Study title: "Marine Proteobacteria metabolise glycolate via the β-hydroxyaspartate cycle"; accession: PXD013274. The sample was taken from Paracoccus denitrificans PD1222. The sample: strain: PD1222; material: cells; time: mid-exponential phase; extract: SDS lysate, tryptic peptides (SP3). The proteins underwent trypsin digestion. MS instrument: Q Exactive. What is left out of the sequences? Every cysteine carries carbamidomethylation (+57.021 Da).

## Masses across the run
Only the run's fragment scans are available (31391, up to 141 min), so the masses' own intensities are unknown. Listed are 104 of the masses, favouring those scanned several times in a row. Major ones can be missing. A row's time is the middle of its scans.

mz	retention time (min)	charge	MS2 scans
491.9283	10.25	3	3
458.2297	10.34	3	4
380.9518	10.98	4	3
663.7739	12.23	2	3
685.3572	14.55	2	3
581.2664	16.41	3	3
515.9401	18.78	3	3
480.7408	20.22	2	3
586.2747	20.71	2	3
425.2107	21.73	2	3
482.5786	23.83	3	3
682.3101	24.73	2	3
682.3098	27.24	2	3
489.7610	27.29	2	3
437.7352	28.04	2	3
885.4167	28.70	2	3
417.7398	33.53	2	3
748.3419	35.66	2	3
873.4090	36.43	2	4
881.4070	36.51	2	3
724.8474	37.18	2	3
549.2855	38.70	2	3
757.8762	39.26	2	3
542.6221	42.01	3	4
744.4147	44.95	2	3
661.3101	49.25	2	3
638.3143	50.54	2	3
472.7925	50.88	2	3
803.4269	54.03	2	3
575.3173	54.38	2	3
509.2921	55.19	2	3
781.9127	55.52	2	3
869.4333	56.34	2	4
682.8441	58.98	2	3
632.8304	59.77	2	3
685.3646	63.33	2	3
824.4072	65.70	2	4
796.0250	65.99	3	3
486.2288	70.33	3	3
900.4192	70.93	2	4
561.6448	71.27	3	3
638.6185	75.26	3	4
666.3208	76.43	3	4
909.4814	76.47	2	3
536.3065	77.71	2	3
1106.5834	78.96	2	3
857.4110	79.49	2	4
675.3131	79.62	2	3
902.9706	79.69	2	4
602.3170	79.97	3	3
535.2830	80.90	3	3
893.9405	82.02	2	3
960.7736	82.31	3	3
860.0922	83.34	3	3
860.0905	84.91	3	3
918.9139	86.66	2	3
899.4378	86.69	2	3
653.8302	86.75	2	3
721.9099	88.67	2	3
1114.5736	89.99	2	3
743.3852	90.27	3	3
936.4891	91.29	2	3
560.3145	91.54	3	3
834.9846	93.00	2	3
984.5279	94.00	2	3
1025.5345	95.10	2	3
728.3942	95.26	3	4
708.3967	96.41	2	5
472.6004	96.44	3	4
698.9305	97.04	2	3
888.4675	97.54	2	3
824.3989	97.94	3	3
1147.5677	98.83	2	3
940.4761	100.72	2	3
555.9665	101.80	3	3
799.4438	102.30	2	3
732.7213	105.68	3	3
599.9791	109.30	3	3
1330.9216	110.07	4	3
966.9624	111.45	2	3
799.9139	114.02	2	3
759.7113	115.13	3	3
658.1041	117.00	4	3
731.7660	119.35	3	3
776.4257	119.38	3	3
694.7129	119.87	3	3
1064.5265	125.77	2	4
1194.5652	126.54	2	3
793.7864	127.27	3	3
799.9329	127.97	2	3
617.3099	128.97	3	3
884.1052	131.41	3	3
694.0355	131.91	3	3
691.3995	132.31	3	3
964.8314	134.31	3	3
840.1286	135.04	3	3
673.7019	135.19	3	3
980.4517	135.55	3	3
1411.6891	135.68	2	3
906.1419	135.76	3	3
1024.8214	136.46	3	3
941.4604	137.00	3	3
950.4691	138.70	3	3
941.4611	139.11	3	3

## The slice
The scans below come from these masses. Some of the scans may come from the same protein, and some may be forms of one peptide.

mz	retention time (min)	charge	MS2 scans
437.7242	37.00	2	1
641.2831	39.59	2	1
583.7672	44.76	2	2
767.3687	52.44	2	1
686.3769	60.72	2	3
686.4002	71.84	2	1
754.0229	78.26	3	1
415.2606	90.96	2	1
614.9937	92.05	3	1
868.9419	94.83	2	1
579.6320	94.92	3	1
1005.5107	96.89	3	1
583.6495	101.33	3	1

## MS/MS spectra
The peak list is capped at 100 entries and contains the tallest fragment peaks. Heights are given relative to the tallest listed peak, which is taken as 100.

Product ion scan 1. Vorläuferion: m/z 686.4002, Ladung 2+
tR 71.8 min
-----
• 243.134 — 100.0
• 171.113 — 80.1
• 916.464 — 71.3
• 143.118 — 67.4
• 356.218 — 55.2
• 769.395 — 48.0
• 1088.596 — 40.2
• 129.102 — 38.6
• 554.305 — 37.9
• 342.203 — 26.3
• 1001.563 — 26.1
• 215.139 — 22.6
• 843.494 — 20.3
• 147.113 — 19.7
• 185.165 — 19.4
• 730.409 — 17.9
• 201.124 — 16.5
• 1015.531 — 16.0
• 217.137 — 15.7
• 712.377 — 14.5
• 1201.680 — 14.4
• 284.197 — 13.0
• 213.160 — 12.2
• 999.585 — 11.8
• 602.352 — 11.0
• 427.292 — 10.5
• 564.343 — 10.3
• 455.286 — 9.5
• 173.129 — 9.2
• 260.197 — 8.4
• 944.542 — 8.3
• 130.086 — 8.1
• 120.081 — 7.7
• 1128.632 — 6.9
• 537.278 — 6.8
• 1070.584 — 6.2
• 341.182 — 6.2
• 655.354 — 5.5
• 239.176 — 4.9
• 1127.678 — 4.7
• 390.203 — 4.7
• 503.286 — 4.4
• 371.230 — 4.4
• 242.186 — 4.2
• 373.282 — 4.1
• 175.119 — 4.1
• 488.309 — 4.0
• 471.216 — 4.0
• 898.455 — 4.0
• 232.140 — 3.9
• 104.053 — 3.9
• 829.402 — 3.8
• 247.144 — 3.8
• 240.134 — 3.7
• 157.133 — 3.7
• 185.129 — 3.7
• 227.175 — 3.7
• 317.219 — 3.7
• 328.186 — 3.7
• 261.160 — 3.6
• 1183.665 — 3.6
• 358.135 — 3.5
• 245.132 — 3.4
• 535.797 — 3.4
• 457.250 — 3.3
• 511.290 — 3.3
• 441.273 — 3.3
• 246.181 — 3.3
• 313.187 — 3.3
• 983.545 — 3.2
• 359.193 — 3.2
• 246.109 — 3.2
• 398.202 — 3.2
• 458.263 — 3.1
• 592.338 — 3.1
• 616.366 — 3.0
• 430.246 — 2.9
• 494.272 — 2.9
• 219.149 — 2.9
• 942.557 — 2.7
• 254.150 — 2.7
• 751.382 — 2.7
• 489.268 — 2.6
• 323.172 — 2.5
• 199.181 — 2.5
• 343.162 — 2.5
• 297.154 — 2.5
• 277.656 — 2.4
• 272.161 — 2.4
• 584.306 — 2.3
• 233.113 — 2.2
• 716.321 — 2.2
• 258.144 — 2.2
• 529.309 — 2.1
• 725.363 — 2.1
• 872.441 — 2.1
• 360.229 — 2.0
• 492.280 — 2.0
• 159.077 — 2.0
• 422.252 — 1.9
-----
Best candidate: AVLSGTIQNDILK
Conf.: 90%
Alternative assignments: nothing close
Explained peaks: 129.102 = y1-H2O, 130.086 = y1-NH3, 143.118 = a2, 147.113 = y1, 171.113 = b2, 240.134 = int LSG-H2O, 242.186 = y2-H2O, 246.109 = int SGT, 254.150 = int GTI-H2O, 258.144 = int LSG, 260.197 = y2, 272.161 = int GTI, 284.197 = b3, 342.203 = int DIL, 343.162 = int NDI, 358.135 = int QND, 359.193 = int LSGT, 371.230 = b4, 373.282 = y3, 422.252 = y7 2+, 488.309 = y4, 492.280 = y9-H2O 2+, 511.290 = b6-H2O, 535.797 = y10-H2O 2+, 592.338 = y11-H2O 2+, 602.352 = y5, 730.409 = y6, 843.494 = y7, 944.542 = y8, 983.545 = y9-H2O, 1001.563 = y9, 1070.584 = y10-H2O, 1088.596 = y10, 1183.665 = y11-H2O, 1201.680 = y11
Looks chimeric with: LELVFGGTPPQGR/2 at m/z 685.87, with 175.119 = y1, 232.140 = y2, 243.134 = b2, 356.218 = b3, 455.286 = b4, 457.250 = y4, 554.305 = y5, 655.354 = y6, 712.377 = y7, 769.395 = y8, 916.464 = y9, 1015.531 = y10

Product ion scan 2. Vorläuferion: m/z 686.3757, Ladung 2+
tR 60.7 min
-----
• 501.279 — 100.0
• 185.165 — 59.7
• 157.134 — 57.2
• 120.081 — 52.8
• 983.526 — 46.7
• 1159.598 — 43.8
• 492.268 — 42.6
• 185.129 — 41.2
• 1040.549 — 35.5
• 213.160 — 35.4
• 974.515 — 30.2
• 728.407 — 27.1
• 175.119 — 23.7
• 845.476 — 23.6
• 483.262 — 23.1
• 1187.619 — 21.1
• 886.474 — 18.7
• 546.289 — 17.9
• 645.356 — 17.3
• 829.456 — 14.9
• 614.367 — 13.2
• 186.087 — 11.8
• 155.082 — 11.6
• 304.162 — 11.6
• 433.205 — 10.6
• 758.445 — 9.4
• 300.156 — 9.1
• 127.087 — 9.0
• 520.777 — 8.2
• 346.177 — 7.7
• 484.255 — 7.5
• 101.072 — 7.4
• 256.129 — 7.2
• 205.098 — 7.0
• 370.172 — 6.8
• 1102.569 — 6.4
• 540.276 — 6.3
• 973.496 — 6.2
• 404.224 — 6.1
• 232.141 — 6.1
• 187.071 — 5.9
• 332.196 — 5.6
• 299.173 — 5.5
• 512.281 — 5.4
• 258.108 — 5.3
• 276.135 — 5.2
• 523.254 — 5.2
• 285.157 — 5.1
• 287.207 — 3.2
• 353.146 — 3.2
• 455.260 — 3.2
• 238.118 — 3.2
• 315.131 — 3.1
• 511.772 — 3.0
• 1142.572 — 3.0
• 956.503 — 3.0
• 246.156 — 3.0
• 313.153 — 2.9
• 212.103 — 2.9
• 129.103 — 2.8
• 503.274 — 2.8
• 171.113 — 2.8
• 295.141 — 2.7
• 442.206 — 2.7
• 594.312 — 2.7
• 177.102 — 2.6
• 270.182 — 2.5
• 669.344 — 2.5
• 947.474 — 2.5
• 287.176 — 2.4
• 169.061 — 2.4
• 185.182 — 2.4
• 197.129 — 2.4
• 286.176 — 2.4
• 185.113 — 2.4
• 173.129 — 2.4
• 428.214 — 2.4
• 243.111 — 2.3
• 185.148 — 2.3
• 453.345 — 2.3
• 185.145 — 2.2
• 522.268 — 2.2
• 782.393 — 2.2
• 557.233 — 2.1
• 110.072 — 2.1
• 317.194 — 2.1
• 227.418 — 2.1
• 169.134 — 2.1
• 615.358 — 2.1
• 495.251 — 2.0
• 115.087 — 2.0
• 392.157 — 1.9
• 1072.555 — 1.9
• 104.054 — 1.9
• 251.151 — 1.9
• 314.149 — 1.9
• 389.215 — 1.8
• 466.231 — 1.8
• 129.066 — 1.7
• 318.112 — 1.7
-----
Best candidate: AIFGPGTNIPSAAR
Conf.: 99%
Alternative assignments: nothing close
Explained peaks: 120.081 = immonium F, 127.087 = int GP-CO, 155.082 = int GP, 157.134 = a2, 175.119 = y1, 177.102 = int FG-CO, 185.129 = b2, 205.098 = int FG, 212.103 = int GPG, 238.118 = int PGT-H2O, 246.156 = y2, 256.129 = int PGT, 313.153 = int GPGT, 317.194 = y3, 332.196 = b3, 370.172 = int PGTN, 389.215 = b4, 404.224 = y4, 483.262 = y5-H2O, 484.255 = y5-NH3, 492.268 = y10 2+, 501.279 = y5, 511.772 = y11-H2O 2+, 520.777 = y11 2+, 594.312 = y12 2+, 614.367 = y6, 728.407 = y7, 829.456 = y8, 886.474 = y9, 983.526 = y10, 1040.549 = y11, 1187.619 = y12
Looks chimeric with: VLGQESLVLEER/2 at m/z 686.38, with 213.160 = b2, 270.182 = b3, 304.162 = y2, 433.205 = y3, 546.289 = y4, 645.356 = y5, 758.445 = y6, 845.476 = y7, 974.515 = y8, 1102.569 = y9, 1159.598 = y10

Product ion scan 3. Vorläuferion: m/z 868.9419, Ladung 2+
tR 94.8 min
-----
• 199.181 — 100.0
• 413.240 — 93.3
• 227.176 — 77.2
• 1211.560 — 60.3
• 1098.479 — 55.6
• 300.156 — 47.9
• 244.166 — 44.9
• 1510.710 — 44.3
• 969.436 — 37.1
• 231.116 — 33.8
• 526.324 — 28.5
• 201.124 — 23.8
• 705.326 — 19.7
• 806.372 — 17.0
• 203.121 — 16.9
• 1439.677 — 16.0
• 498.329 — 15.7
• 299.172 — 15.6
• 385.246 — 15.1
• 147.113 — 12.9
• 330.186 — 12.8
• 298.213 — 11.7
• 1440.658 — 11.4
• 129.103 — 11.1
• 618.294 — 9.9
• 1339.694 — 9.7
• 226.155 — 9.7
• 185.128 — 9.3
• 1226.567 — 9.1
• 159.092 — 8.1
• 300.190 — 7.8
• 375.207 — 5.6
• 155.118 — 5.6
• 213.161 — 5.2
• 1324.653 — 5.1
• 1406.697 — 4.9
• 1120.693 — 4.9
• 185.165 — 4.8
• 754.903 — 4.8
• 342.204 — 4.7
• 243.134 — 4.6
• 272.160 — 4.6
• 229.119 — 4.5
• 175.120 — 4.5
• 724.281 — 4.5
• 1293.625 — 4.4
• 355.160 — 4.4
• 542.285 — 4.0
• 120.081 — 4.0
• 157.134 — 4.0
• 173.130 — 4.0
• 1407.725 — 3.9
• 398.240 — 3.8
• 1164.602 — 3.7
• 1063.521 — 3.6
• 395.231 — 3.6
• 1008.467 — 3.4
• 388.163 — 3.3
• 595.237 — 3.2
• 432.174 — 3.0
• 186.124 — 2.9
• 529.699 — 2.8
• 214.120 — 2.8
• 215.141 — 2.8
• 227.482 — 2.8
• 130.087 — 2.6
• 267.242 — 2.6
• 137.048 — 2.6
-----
Best candidate: IIADIIEYTSNEMPK
Conf.: 99%
Alternative assignments: nothing close
Explained peaks: 129.103 = y1-H2O, 130.087 = y1-NH3, 147.113 = y1, 157.134 = int IA-CO, 185.128 = int IA, 199.181 = a2, 201.124 = int DI-CO, 215.141 = int IE-CO, 226.155 = y2-H2O, 227.176 = b2, 229.119 = int DI, 243.134 = int IE, 244.166 = y2, 298.213 = b3, 300.156 = int IAD, 342.204 = int DII, 375.207 = y3, 385.246 = a4, 395.231 = b4-H2O, 413.240 = b4, 432.174 = int TSNE, 498.329 = a5, 526.324 = b5, 618.294 = y5, 705.326 = y6, 806.372 = y7, 969.436 = y8, 1098.479 = y9, 1211.560 = y10, 1324.653 = y11, 1439.677 = y12, 1510.710 = y13

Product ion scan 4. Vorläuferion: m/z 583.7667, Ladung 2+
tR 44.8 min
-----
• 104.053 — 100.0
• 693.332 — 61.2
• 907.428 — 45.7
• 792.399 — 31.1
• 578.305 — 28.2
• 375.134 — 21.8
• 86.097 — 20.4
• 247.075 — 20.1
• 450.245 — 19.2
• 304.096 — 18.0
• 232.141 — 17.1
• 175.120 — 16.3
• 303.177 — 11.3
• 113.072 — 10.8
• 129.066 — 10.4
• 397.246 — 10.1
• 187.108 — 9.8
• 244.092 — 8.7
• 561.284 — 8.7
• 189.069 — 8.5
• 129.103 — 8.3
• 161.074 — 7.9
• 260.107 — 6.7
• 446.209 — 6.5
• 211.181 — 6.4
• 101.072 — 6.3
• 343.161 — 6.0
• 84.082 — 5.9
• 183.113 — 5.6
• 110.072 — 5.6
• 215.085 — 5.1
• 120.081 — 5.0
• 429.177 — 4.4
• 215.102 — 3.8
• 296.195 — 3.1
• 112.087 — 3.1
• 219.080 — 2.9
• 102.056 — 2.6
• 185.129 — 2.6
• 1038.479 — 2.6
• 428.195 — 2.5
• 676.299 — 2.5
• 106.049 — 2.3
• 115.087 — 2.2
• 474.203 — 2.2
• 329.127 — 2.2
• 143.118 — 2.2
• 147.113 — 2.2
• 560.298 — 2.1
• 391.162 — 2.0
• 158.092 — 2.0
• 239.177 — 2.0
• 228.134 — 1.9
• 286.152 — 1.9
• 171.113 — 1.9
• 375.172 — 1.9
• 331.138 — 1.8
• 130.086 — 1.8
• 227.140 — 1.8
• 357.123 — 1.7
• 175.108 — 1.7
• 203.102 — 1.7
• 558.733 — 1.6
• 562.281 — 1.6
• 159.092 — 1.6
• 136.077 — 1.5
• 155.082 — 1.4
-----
Best candidate: AGMDVDQFAGR
Conf.: 99%
Alternative assignments: nothing close
Explained peaks: 101.072 = a2, 104.053 = immonium M, 112.087 = immonium R-NH3, 120.081 = immonium F, 129.066 = b2, 158.092 = y1-NH3, 161.074 = int GM-CO, 175.120 = y1, 187.108 = int DV-CO, 189.069 = int GM, 215.102 = int DV, 219.080 = int MD-CO, 232.141 = y2, 244.092 = int DQ, 247.075 = int MD, 260.107 = b3, 286.152 = y3-NH3, 303.177 = y3, 304.096 = int GMD, 343.161 = int VDQ, 357.123 = b4-H2O, 375.134 = b4, 391.162 = int DQF, 446.209 = a5, 450.245 = y4, 474.203 = b5, 561.284 = y5-NH3, 578.305 = y5, 693.332 = y6, 792.399 = y7, 907.428 = y8

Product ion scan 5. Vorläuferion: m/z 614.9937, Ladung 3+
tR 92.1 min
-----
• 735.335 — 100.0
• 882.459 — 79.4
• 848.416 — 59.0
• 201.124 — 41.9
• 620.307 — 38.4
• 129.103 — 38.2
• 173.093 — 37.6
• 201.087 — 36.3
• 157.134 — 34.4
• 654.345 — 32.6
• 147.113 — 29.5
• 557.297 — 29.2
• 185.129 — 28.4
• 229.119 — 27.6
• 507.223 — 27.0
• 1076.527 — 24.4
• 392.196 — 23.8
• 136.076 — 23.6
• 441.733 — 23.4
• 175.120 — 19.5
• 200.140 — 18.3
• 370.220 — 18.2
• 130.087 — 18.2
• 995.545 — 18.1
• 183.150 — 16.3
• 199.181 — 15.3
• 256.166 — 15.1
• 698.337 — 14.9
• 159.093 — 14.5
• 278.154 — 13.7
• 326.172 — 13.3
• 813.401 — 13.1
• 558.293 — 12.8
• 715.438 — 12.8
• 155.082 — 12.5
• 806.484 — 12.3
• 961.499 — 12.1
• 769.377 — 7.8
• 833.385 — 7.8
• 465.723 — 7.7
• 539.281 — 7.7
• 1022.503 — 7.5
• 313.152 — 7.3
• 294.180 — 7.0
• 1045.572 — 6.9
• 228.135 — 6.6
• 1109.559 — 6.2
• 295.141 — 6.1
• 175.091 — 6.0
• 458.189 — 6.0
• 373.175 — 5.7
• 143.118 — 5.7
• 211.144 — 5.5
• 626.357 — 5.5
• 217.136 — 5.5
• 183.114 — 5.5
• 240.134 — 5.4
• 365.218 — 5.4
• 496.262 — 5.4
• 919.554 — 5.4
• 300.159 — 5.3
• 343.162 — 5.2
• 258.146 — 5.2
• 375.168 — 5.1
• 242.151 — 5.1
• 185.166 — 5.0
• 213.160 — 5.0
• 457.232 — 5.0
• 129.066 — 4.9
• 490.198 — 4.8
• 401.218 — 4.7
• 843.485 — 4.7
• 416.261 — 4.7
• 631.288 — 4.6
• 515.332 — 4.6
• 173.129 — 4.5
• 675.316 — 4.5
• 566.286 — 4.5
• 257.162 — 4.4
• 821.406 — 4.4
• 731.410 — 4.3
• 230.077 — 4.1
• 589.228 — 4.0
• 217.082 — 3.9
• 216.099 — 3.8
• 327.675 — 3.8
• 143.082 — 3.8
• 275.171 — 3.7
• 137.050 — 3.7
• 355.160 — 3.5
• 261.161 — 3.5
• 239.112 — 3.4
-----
Best candidate: LAKEDPIDILDIDNMK
Conf.: 90%
Alternative assignments: nothing close
Explained peaks: 129.103 = y1-H2O, 130.087 = y1-NH3, 147.113 = y1, 157.134 = a2, 183.150 = int PI-CO, 185.129 = b2, 200.140 = int AK, 201.124 = int ID-CO, 211.144 = int PI, 229.119 = int ID, 230.077 = int DN, 240.134 = int KE-H2O, 258.146 = int KE, 278.154 = y2, 326.172 = int DPI, 327.675 = b6 2+, 343.162 = int IDN, 355.160 = int KED-H2O, 373.175 = int KED, 375.168 = y3-NH3, 392.196 = y3, 441.733 = b8 2+, 457.232 = int DILD, 458.189 = int DIDN, 490.198 = y4-NH3, 507.223 = y4, 539.281 = b5-H2O, 557.297 = b5, 620.307 = y5, 654.345 = b6, 735.335 = y6, 821.406 = y14-NH3 2+, 848.416 = y7, 882.459 = b8, 961.499 = y8, 995.545 = b9, 1076.527 = y9

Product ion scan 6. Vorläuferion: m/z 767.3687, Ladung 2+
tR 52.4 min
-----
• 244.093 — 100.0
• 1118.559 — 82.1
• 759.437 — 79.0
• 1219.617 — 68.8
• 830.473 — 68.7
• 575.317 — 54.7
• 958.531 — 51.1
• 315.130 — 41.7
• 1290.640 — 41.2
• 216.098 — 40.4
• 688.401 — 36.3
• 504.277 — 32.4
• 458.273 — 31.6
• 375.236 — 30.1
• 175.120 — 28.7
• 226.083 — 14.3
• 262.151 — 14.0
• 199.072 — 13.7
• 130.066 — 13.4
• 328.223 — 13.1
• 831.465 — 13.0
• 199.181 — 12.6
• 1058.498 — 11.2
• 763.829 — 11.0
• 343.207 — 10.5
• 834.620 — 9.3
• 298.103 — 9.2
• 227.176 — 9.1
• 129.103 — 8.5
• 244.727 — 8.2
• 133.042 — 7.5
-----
Best candidate: NEATCQAALAELSR
Conf.: 99%
Alternative assignments: nothing close
Explained peaks: 133.042 = immonium C(cam), 175.120 = y1, 216.098 = a2, 226.083 = b2-H2O, 244.093 = b2, 262.151 = y2, 298.103 = b3-NH3, 315.130 = b3, 375.236 = y3, 504.277 = y4, 575.317 = y5, 688.401 = y6, 759.437 = y7, 830.473 = y8, 958.531 = y9, 1118.559 = y10, 1219.617 = y11, 1290.640 = y12

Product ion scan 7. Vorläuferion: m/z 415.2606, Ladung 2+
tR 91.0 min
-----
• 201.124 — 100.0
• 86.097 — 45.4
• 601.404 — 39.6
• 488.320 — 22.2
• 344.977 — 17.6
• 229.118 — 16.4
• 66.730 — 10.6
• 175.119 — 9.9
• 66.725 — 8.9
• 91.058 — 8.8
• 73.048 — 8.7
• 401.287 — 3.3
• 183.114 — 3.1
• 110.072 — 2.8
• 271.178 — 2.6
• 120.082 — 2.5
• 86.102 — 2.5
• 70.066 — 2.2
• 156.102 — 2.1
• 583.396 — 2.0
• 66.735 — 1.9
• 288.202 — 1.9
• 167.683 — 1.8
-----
Best candidate: DILSLIR
Conf.: 99%
Alternative assignments: nothing close
Explained peaks: 86.097 = immonium L/I, 175.119 = y1, 201.124 = a2, 229.118 = b2, 271.178 = y2-NH3, 288.202 = y2, 401.287 = y3, 488.320 = y4, 583.396 = y5-H2O, 601.404 = y5

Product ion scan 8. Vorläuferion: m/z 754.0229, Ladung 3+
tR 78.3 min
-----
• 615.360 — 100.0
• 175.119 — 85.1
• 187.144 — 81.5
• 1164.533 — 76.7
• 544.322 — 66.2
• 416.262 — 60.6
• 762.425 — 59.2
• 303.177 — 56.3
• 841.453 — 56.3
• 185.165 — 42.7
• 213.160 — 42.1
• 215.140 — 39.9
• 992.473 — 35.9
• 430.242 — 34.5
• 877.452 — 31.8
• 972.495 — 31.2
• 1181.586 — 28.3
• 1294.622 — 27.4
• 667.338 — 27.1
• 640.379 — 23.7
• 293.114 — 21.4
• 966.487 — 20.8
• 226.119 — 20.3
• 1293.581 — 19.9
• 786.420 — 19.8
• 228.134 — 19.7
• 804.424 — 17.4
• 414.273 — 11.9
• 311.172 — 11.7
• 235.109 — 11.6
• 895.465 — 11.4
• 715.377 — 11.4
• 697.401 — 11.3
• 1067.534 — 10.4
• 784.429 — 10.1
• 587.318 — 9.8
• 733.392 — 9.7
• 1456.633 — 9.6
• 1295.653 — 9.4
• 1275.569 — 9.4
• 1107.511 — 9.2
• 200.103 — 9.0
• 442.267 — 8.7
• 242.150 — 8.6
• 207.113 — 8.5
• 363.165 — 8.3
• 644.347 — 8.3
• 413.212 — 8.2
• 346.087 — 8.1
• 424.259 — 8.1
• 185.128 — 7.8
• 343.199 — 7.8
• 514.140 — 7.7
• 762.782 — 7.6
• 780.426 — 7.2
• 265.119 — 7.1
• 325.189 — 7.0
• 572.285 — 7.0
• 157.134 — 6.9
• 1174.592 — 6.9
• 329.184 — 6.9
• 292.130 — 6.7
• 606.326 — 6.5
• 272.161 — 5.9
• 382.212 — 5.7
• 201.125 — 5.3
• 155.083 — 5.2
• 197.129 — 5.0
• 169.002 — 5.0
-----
Best candidate: TLAGVYGAAYEGDDDFAQIQR
Conf.: 99%
Alternative assignments: nothing close
Explained peaks: 157.134 = int LA-CO, 175.119 = y1, 185.128 = int LA, 187.144 = a2, 197.129 = b2-H2O, 200.103 = int AQ, 207.113 = int AY-CO, 215.140 = b2, 228.134 = int AGV, 235.109 = int AY, 242.150 = int QI, 265.119 = int YE-CO, 292.130 = int YGA, 293.114 = int YE, 303.177 = y2, 325.189 = b4-H2O, 343.199 = b4, 346.087 = int DDD, 363.165 = int YGAA, 414.273 = a5, 416.262 = y3, 424.259 = b5-H2O, 442.267 = b5, 544.322 = y4, 587.318 = b6-H2O, 615.360 = y5, 644.347 = b7-H2O, 715.377 = b8-H2O, 733.392 = b8, 762.425 = y6, 786.420 = b9-H2O, 804.424 = b9, 877.452 = y7, 992.473 = y8, 1107.511 = y9, 1164.533 = y10, 1275.569 = y11-H2O, 1293.581 = y11, 1456.633 = y12

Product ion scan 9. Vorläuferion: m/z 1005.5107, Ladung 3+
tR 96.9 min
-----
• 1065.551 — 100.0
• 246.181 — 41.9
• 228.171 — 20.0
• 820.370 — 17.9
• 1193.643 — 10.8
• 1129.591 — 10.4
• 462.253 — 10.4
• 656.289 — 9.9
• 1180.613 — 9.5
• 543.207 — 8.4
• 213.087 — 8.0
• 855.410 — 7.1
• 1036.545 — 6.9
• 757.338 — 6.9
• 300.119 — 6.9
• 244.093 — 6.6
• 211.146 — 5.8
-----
Best candidate: GADPDSLTWHTLEGIEVKPLYTETDVK
Conf.: 90%
Alternative assignments: nothing close
Explained peaks: 211.146 = int PL, 213.087 = int DP, 228.171 = y2-H2O, 244.093 = b3, 246.181 = y2, 300.119 = int PDS, 462.253 = y4, 543.207 = b6, 656.289 = b7, 757.338 = b8, 855.410 = y7, 1036.545 = y18 2+, 1065.551 = y9, 1129.591 = y19 2+, 1193.643 = y10

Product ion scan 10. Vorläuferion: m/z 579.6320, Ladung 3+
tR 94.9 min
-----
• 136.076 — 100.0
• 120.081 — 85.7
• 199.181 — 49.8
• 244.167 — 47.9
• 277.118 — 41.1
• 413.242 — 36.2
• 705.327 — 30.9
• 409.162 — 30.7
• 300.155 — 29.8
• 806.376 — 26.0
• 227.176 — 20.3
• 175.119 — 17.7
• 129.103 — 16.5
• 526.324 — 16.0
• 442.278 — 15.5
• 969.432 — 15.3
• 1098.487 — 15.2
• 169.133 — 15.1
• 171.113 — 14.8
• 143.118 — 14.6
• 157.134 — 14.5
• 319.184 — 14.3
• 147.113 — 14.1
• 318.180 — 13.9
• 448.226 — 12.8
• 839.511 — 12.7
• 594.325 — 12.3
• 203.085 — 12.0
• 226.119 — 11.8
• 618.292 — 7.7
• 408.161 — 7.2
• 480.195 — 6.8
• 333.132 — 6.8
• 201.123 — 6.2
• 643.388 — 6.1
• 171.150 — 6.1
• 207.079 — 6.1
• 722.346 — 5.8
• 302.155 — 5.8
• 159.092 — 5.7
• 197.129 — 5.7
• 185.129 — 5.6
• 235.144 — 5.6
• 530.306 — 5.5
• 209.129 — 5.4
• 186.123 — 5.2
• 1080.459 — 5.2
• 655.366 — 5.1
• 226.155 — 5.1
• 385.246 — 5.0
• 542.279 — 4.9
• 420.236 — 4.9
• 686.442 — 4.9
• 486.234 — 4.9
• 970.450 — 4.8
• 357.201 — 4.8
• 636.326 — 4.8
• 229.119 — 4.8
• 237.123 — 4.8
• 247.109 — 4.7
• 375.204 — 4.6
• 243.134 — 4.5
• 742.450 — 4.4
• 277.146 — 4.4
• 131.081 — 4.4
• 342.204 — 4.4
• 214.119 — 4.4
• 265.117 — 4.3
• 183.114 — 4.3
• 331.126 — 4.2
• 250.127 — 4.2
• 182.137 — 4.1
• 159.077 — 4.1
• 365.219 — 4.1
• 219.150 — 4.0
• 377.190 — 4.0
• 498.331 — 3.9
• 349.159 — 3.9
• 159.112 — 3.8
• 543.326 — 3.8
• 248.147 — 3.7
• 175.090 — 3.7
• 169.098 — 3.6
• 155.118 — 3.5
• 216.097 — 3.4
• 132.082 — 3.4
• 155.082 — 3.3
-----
Same neutral mass as scan 3, at another charge and at about the same time. Recurring here: scan 3's y1, y2, y3, y5, y6, y7, y8 and y9.
Best candidate: IIADIIEYTSNEMPK
Conf.: 99%
Alternative assignments: nothing close
Explained peaks: 129.103 = y1-H2O, 136.076 = immonium Y, 147.113 = y1, 199.181 = a2, 226.155 = y2-H2O, 227.176 = b2, 244.167 = y2, 300.155 = int IAD, 331.126 = int SNE, 342.204 = int DII, 375.204 = y3, 385.246 = a4, 413.242 = b4, 486.234 = y4-H2O, 498.331 = a5, 526.324 = b5, 618.292 = y5, 705.327 = y6, 806.376 = y7, 969.432 = y8, 1080.459 = y9-H2O, 1098.487 = y9

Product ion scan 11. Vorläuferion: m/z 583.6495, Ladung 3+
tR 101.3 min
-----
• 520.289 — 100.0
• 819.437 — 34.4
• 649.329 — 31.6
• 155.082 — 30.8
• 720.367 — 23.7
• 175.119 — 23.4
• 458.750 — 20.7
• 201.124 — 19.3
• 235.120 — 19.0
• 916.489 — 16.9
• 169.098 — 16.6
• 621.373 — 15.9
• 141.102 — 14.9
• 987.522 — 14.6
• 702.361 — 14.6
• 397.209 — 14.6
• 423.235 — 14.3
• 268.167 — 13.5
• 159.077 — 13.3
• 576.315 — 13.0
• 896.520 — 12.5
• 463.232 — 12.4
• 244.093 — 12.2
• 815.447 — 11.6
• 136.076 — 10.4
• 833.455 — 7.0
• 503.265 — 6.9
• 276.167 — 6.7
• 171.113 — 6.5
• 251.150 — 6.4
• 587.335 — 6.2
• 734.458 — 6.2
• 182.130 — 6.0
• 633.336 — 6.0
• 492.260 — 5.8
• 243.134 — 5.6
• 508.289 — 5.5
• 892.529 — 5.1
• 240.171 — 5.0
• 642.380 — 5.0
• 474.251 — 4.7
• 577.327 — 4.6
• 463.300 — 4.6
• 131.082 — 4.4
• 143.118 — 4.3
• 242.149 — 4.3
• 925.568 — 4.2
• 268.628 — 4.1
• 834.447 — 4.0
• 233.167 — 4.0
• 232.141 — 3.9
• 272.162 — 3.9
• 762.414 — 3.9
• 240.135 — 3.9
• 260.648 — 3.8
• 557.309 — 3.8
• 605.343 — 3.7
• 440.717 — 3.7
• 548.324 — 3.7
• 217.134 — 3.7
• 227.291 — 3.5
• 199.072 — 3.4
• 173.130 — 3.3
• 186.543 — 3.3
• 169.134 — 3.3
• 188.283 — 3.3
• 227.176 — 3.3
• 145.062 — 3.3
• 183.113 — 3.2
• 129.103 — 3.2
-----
Best candidate: DLPHLGSLPGIEPFTR
Conf.: 99%
Alternative assignments: nothing close
Explained peaks: 143.118 = int LG-CO, 145.062 = int GS, 155.082 = int PG, 171.113 = int LG, 175.119 = y1, 201.124 = a2, 235.120 = int PH, 243.134 = int IE, 251.150 = int HL, 260.648 = y4 2+, 268.167 = int LPG, 276.167 = y2, 397.209 = int PGIE, 423.235 = y3, 458.750 = y8 2+, 463.232 = b4, 492.260 = int PHLGS, 503.265 = y4-NH3, 520.289 = y4, 548.324 = a5, 576.315 = b5, 605.343 = a6, 633.336 = b6, 649.329 = y5, 702.361 = b7-H2O, 720.367 = b7, 762.414 = y6, 815.447 = b8-H2O, 819.437 = y7, 833.455 = b8, 916.489 = y8, 987.522 = b10

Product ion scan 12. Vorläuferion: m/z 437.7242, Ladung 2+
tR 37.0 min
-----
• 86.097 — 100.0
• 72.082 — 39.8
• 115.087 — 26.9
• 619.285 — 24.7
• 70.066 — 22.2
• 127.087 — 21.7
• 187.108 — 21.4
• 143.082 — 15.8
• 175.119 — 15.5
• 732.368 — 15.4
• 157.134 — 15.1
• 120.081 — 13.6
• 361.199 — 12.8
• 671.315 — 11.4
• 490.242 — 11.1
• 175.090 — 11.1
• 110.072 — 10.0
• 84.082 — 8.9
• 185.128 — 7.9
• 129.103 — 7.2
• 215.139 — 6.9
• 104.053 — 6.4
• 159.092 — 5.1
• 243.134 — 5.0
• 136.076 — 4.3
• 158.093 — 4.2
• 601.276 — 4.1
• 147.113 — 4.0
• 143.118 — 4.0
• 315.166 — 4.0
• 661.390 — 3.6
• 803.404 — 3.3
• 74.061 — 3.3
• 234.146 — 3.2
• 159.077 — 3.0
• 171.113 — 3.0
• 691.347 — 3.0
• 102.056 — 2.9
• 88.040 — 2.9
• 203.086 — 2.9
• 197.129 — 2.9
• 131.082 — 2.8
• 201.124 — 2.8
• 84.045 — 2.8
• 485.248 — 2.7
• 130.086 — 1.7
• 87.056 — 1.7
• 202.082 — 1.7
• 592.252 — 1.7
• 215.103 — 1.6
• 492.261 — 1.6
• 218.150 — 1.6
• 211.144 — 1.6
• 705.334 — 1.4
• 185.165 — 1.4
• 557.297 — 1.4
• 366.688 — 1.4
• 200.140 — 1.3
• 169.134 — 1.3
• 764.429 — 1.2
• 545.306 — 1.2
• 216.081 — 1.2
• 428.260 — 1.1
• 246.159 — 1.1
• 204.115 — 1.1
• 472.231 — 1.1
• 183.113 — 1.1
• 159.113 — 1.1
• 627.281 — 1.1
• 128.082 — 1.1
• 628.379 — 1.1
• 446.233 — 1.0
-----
Best candidate: AALEEWR
Conf.: 99%
Alternative assignments: nothing close
Explained peaks: 84.045 = immonium E-H2O, 86.097 = immonium L/I, 102.056 = immonium E, 115.087 = a2, 143.082 = b2, 157.134 = int AL-CO, 158.093 = y1-NH3, 159.092 = immonium W, 175.119 = y1, 185.128 = int AL, 215.139 = int LE-CO, 243.134 = int LE, 361.199 = y2, 366.688 = y5 2+, 472.231 = y3-H2O, 490.242 = y3, 601.276 = y4-H2O, 619.285 = y4, 732.368 = y5, 803.404 = y6

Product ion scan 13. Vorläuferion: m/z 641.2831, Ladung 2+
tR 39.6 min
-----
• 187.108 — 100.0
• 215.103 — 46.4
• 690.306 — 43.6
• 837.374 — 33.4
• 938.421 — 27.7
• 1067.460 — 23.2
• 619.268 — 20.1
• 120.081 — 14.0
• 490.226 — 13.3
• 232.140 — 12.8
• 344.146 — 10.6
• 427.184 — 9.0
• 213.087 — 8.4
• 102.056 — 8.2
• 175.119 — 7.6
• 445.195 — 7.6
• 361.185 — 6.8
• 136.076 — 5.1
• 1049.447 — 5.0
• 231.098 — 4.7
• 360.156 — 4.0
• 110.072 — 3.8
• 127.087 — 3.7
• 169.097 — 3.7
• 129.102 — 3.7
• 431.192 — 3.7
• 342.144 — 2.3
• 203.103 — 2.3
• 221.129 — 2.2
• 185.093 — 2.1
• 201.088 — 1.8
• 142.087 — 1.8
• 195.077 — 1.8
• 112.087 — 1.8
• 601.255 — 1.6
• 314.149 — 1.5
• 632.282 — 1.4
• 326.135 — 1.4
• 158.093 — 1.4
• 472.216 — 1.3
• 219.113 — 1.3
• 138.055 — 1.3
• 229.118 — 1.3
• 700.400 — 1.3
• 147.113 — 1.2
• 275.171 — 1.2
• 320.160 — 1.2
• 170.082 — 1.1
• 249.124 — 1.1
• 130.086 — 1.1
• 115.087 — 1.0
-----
Best candidate: DVETFAEEEGR
Conf.: 99%
Alternative assignments: nothing close
Explained peaks: 102.056 = immonium E, 112.087 = immonium R-NH3, 120.081 = immonium F, 158.093 = y1-NH3, 175.119 = y1, 187.108 = a2, 201.088 = int AE, 203.103 = int ET-CO, 213.087 = int ET-H2O, 215.103 = b2, 219.113 = int FA, 221.129 = int TF-CO, 229.118 = int VE, 231.098 = int ET, 232.140 = y2, 249.124 = int TF, 320.160 = int TFA, 326.135 = b3-H2O, 344.146 = b3, 361.185 = y3, 427.184 = b4-H2O, 445.195 = b4, 472.216 = y4-H2O, 490.226 = y4, 601.255 = y5-H2O, 619.268 = y5, 632.282 = precursor-H2O 2+, 690.306 = y6, 837.374 = y7, 938.421 = y8, 1049.447 = y9-H2O, 1067.460 = y9

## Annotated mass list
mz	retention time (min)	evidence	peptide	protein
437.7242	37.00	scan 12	AALEEWR	Methylmalonyl-CoA mutase (A1B8A4)
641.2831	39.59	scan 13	DVETFAEEEGR	Methylmalonyl-CoA mutase (A1B8A4)
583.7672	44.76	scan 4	AGMDVDQFAGR	Methylmalonyl-CoA mutase (A1B8A4)
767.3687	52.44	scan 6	NEATCQAALAELSR	Methylmalonyl-CoA mutase (A1B8A4)
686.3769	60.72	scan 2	AIFGPGTNIPSAAR	Methylmalonyl-CoA mutase (A1B8A4)
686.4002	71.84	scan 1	AVLSGTIQNDILK	Methylmalonyl-CoA mutase (A1B8A4)
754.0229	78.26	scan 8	TLAGVYGAAYEGDDDFAQIQR	Methylmalonyl-CoA mutase (A1B8A4)
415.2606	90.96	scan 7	DILSLIR	Methylmalonyl-CoA mutase (A1B8A4)
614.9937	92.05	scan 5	LAKEDPIDILDIDNMK	Methylmalonyl-CoA mutase (A1B8A4)
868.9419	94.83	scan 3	IIADIIEYTSNEMPK	Methylmalonyl-CoA mutase (A1B8A4)
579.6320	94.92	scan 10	IIADIIEYTSNEMPK	Methylmalonyl-CoA mutase (A1B8A4)
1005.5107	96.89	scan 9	GADPDSLTWHTLEGIEVKPLYTETDVK	Methylmalonyl-CoA mutase (A1B8A4)
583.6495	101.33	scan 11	DLPHLGSLPGIEPFTR	Methylmalonyl-CoA mutase (A1B8A4)

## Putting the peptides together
- Scans 1, 2, 3, 4, 5, 6, 7, 8, 9, 10, 11, 12 and 13: 12 peptides of Methylmalonyl-CoA mutase (Pden_3681, A1B8A4). These scans cover residues 7-13, 22-64, 182-194, 212-226, 265-275, 464-479, 496-509, 551-582 and 689-709 of its 714 residues.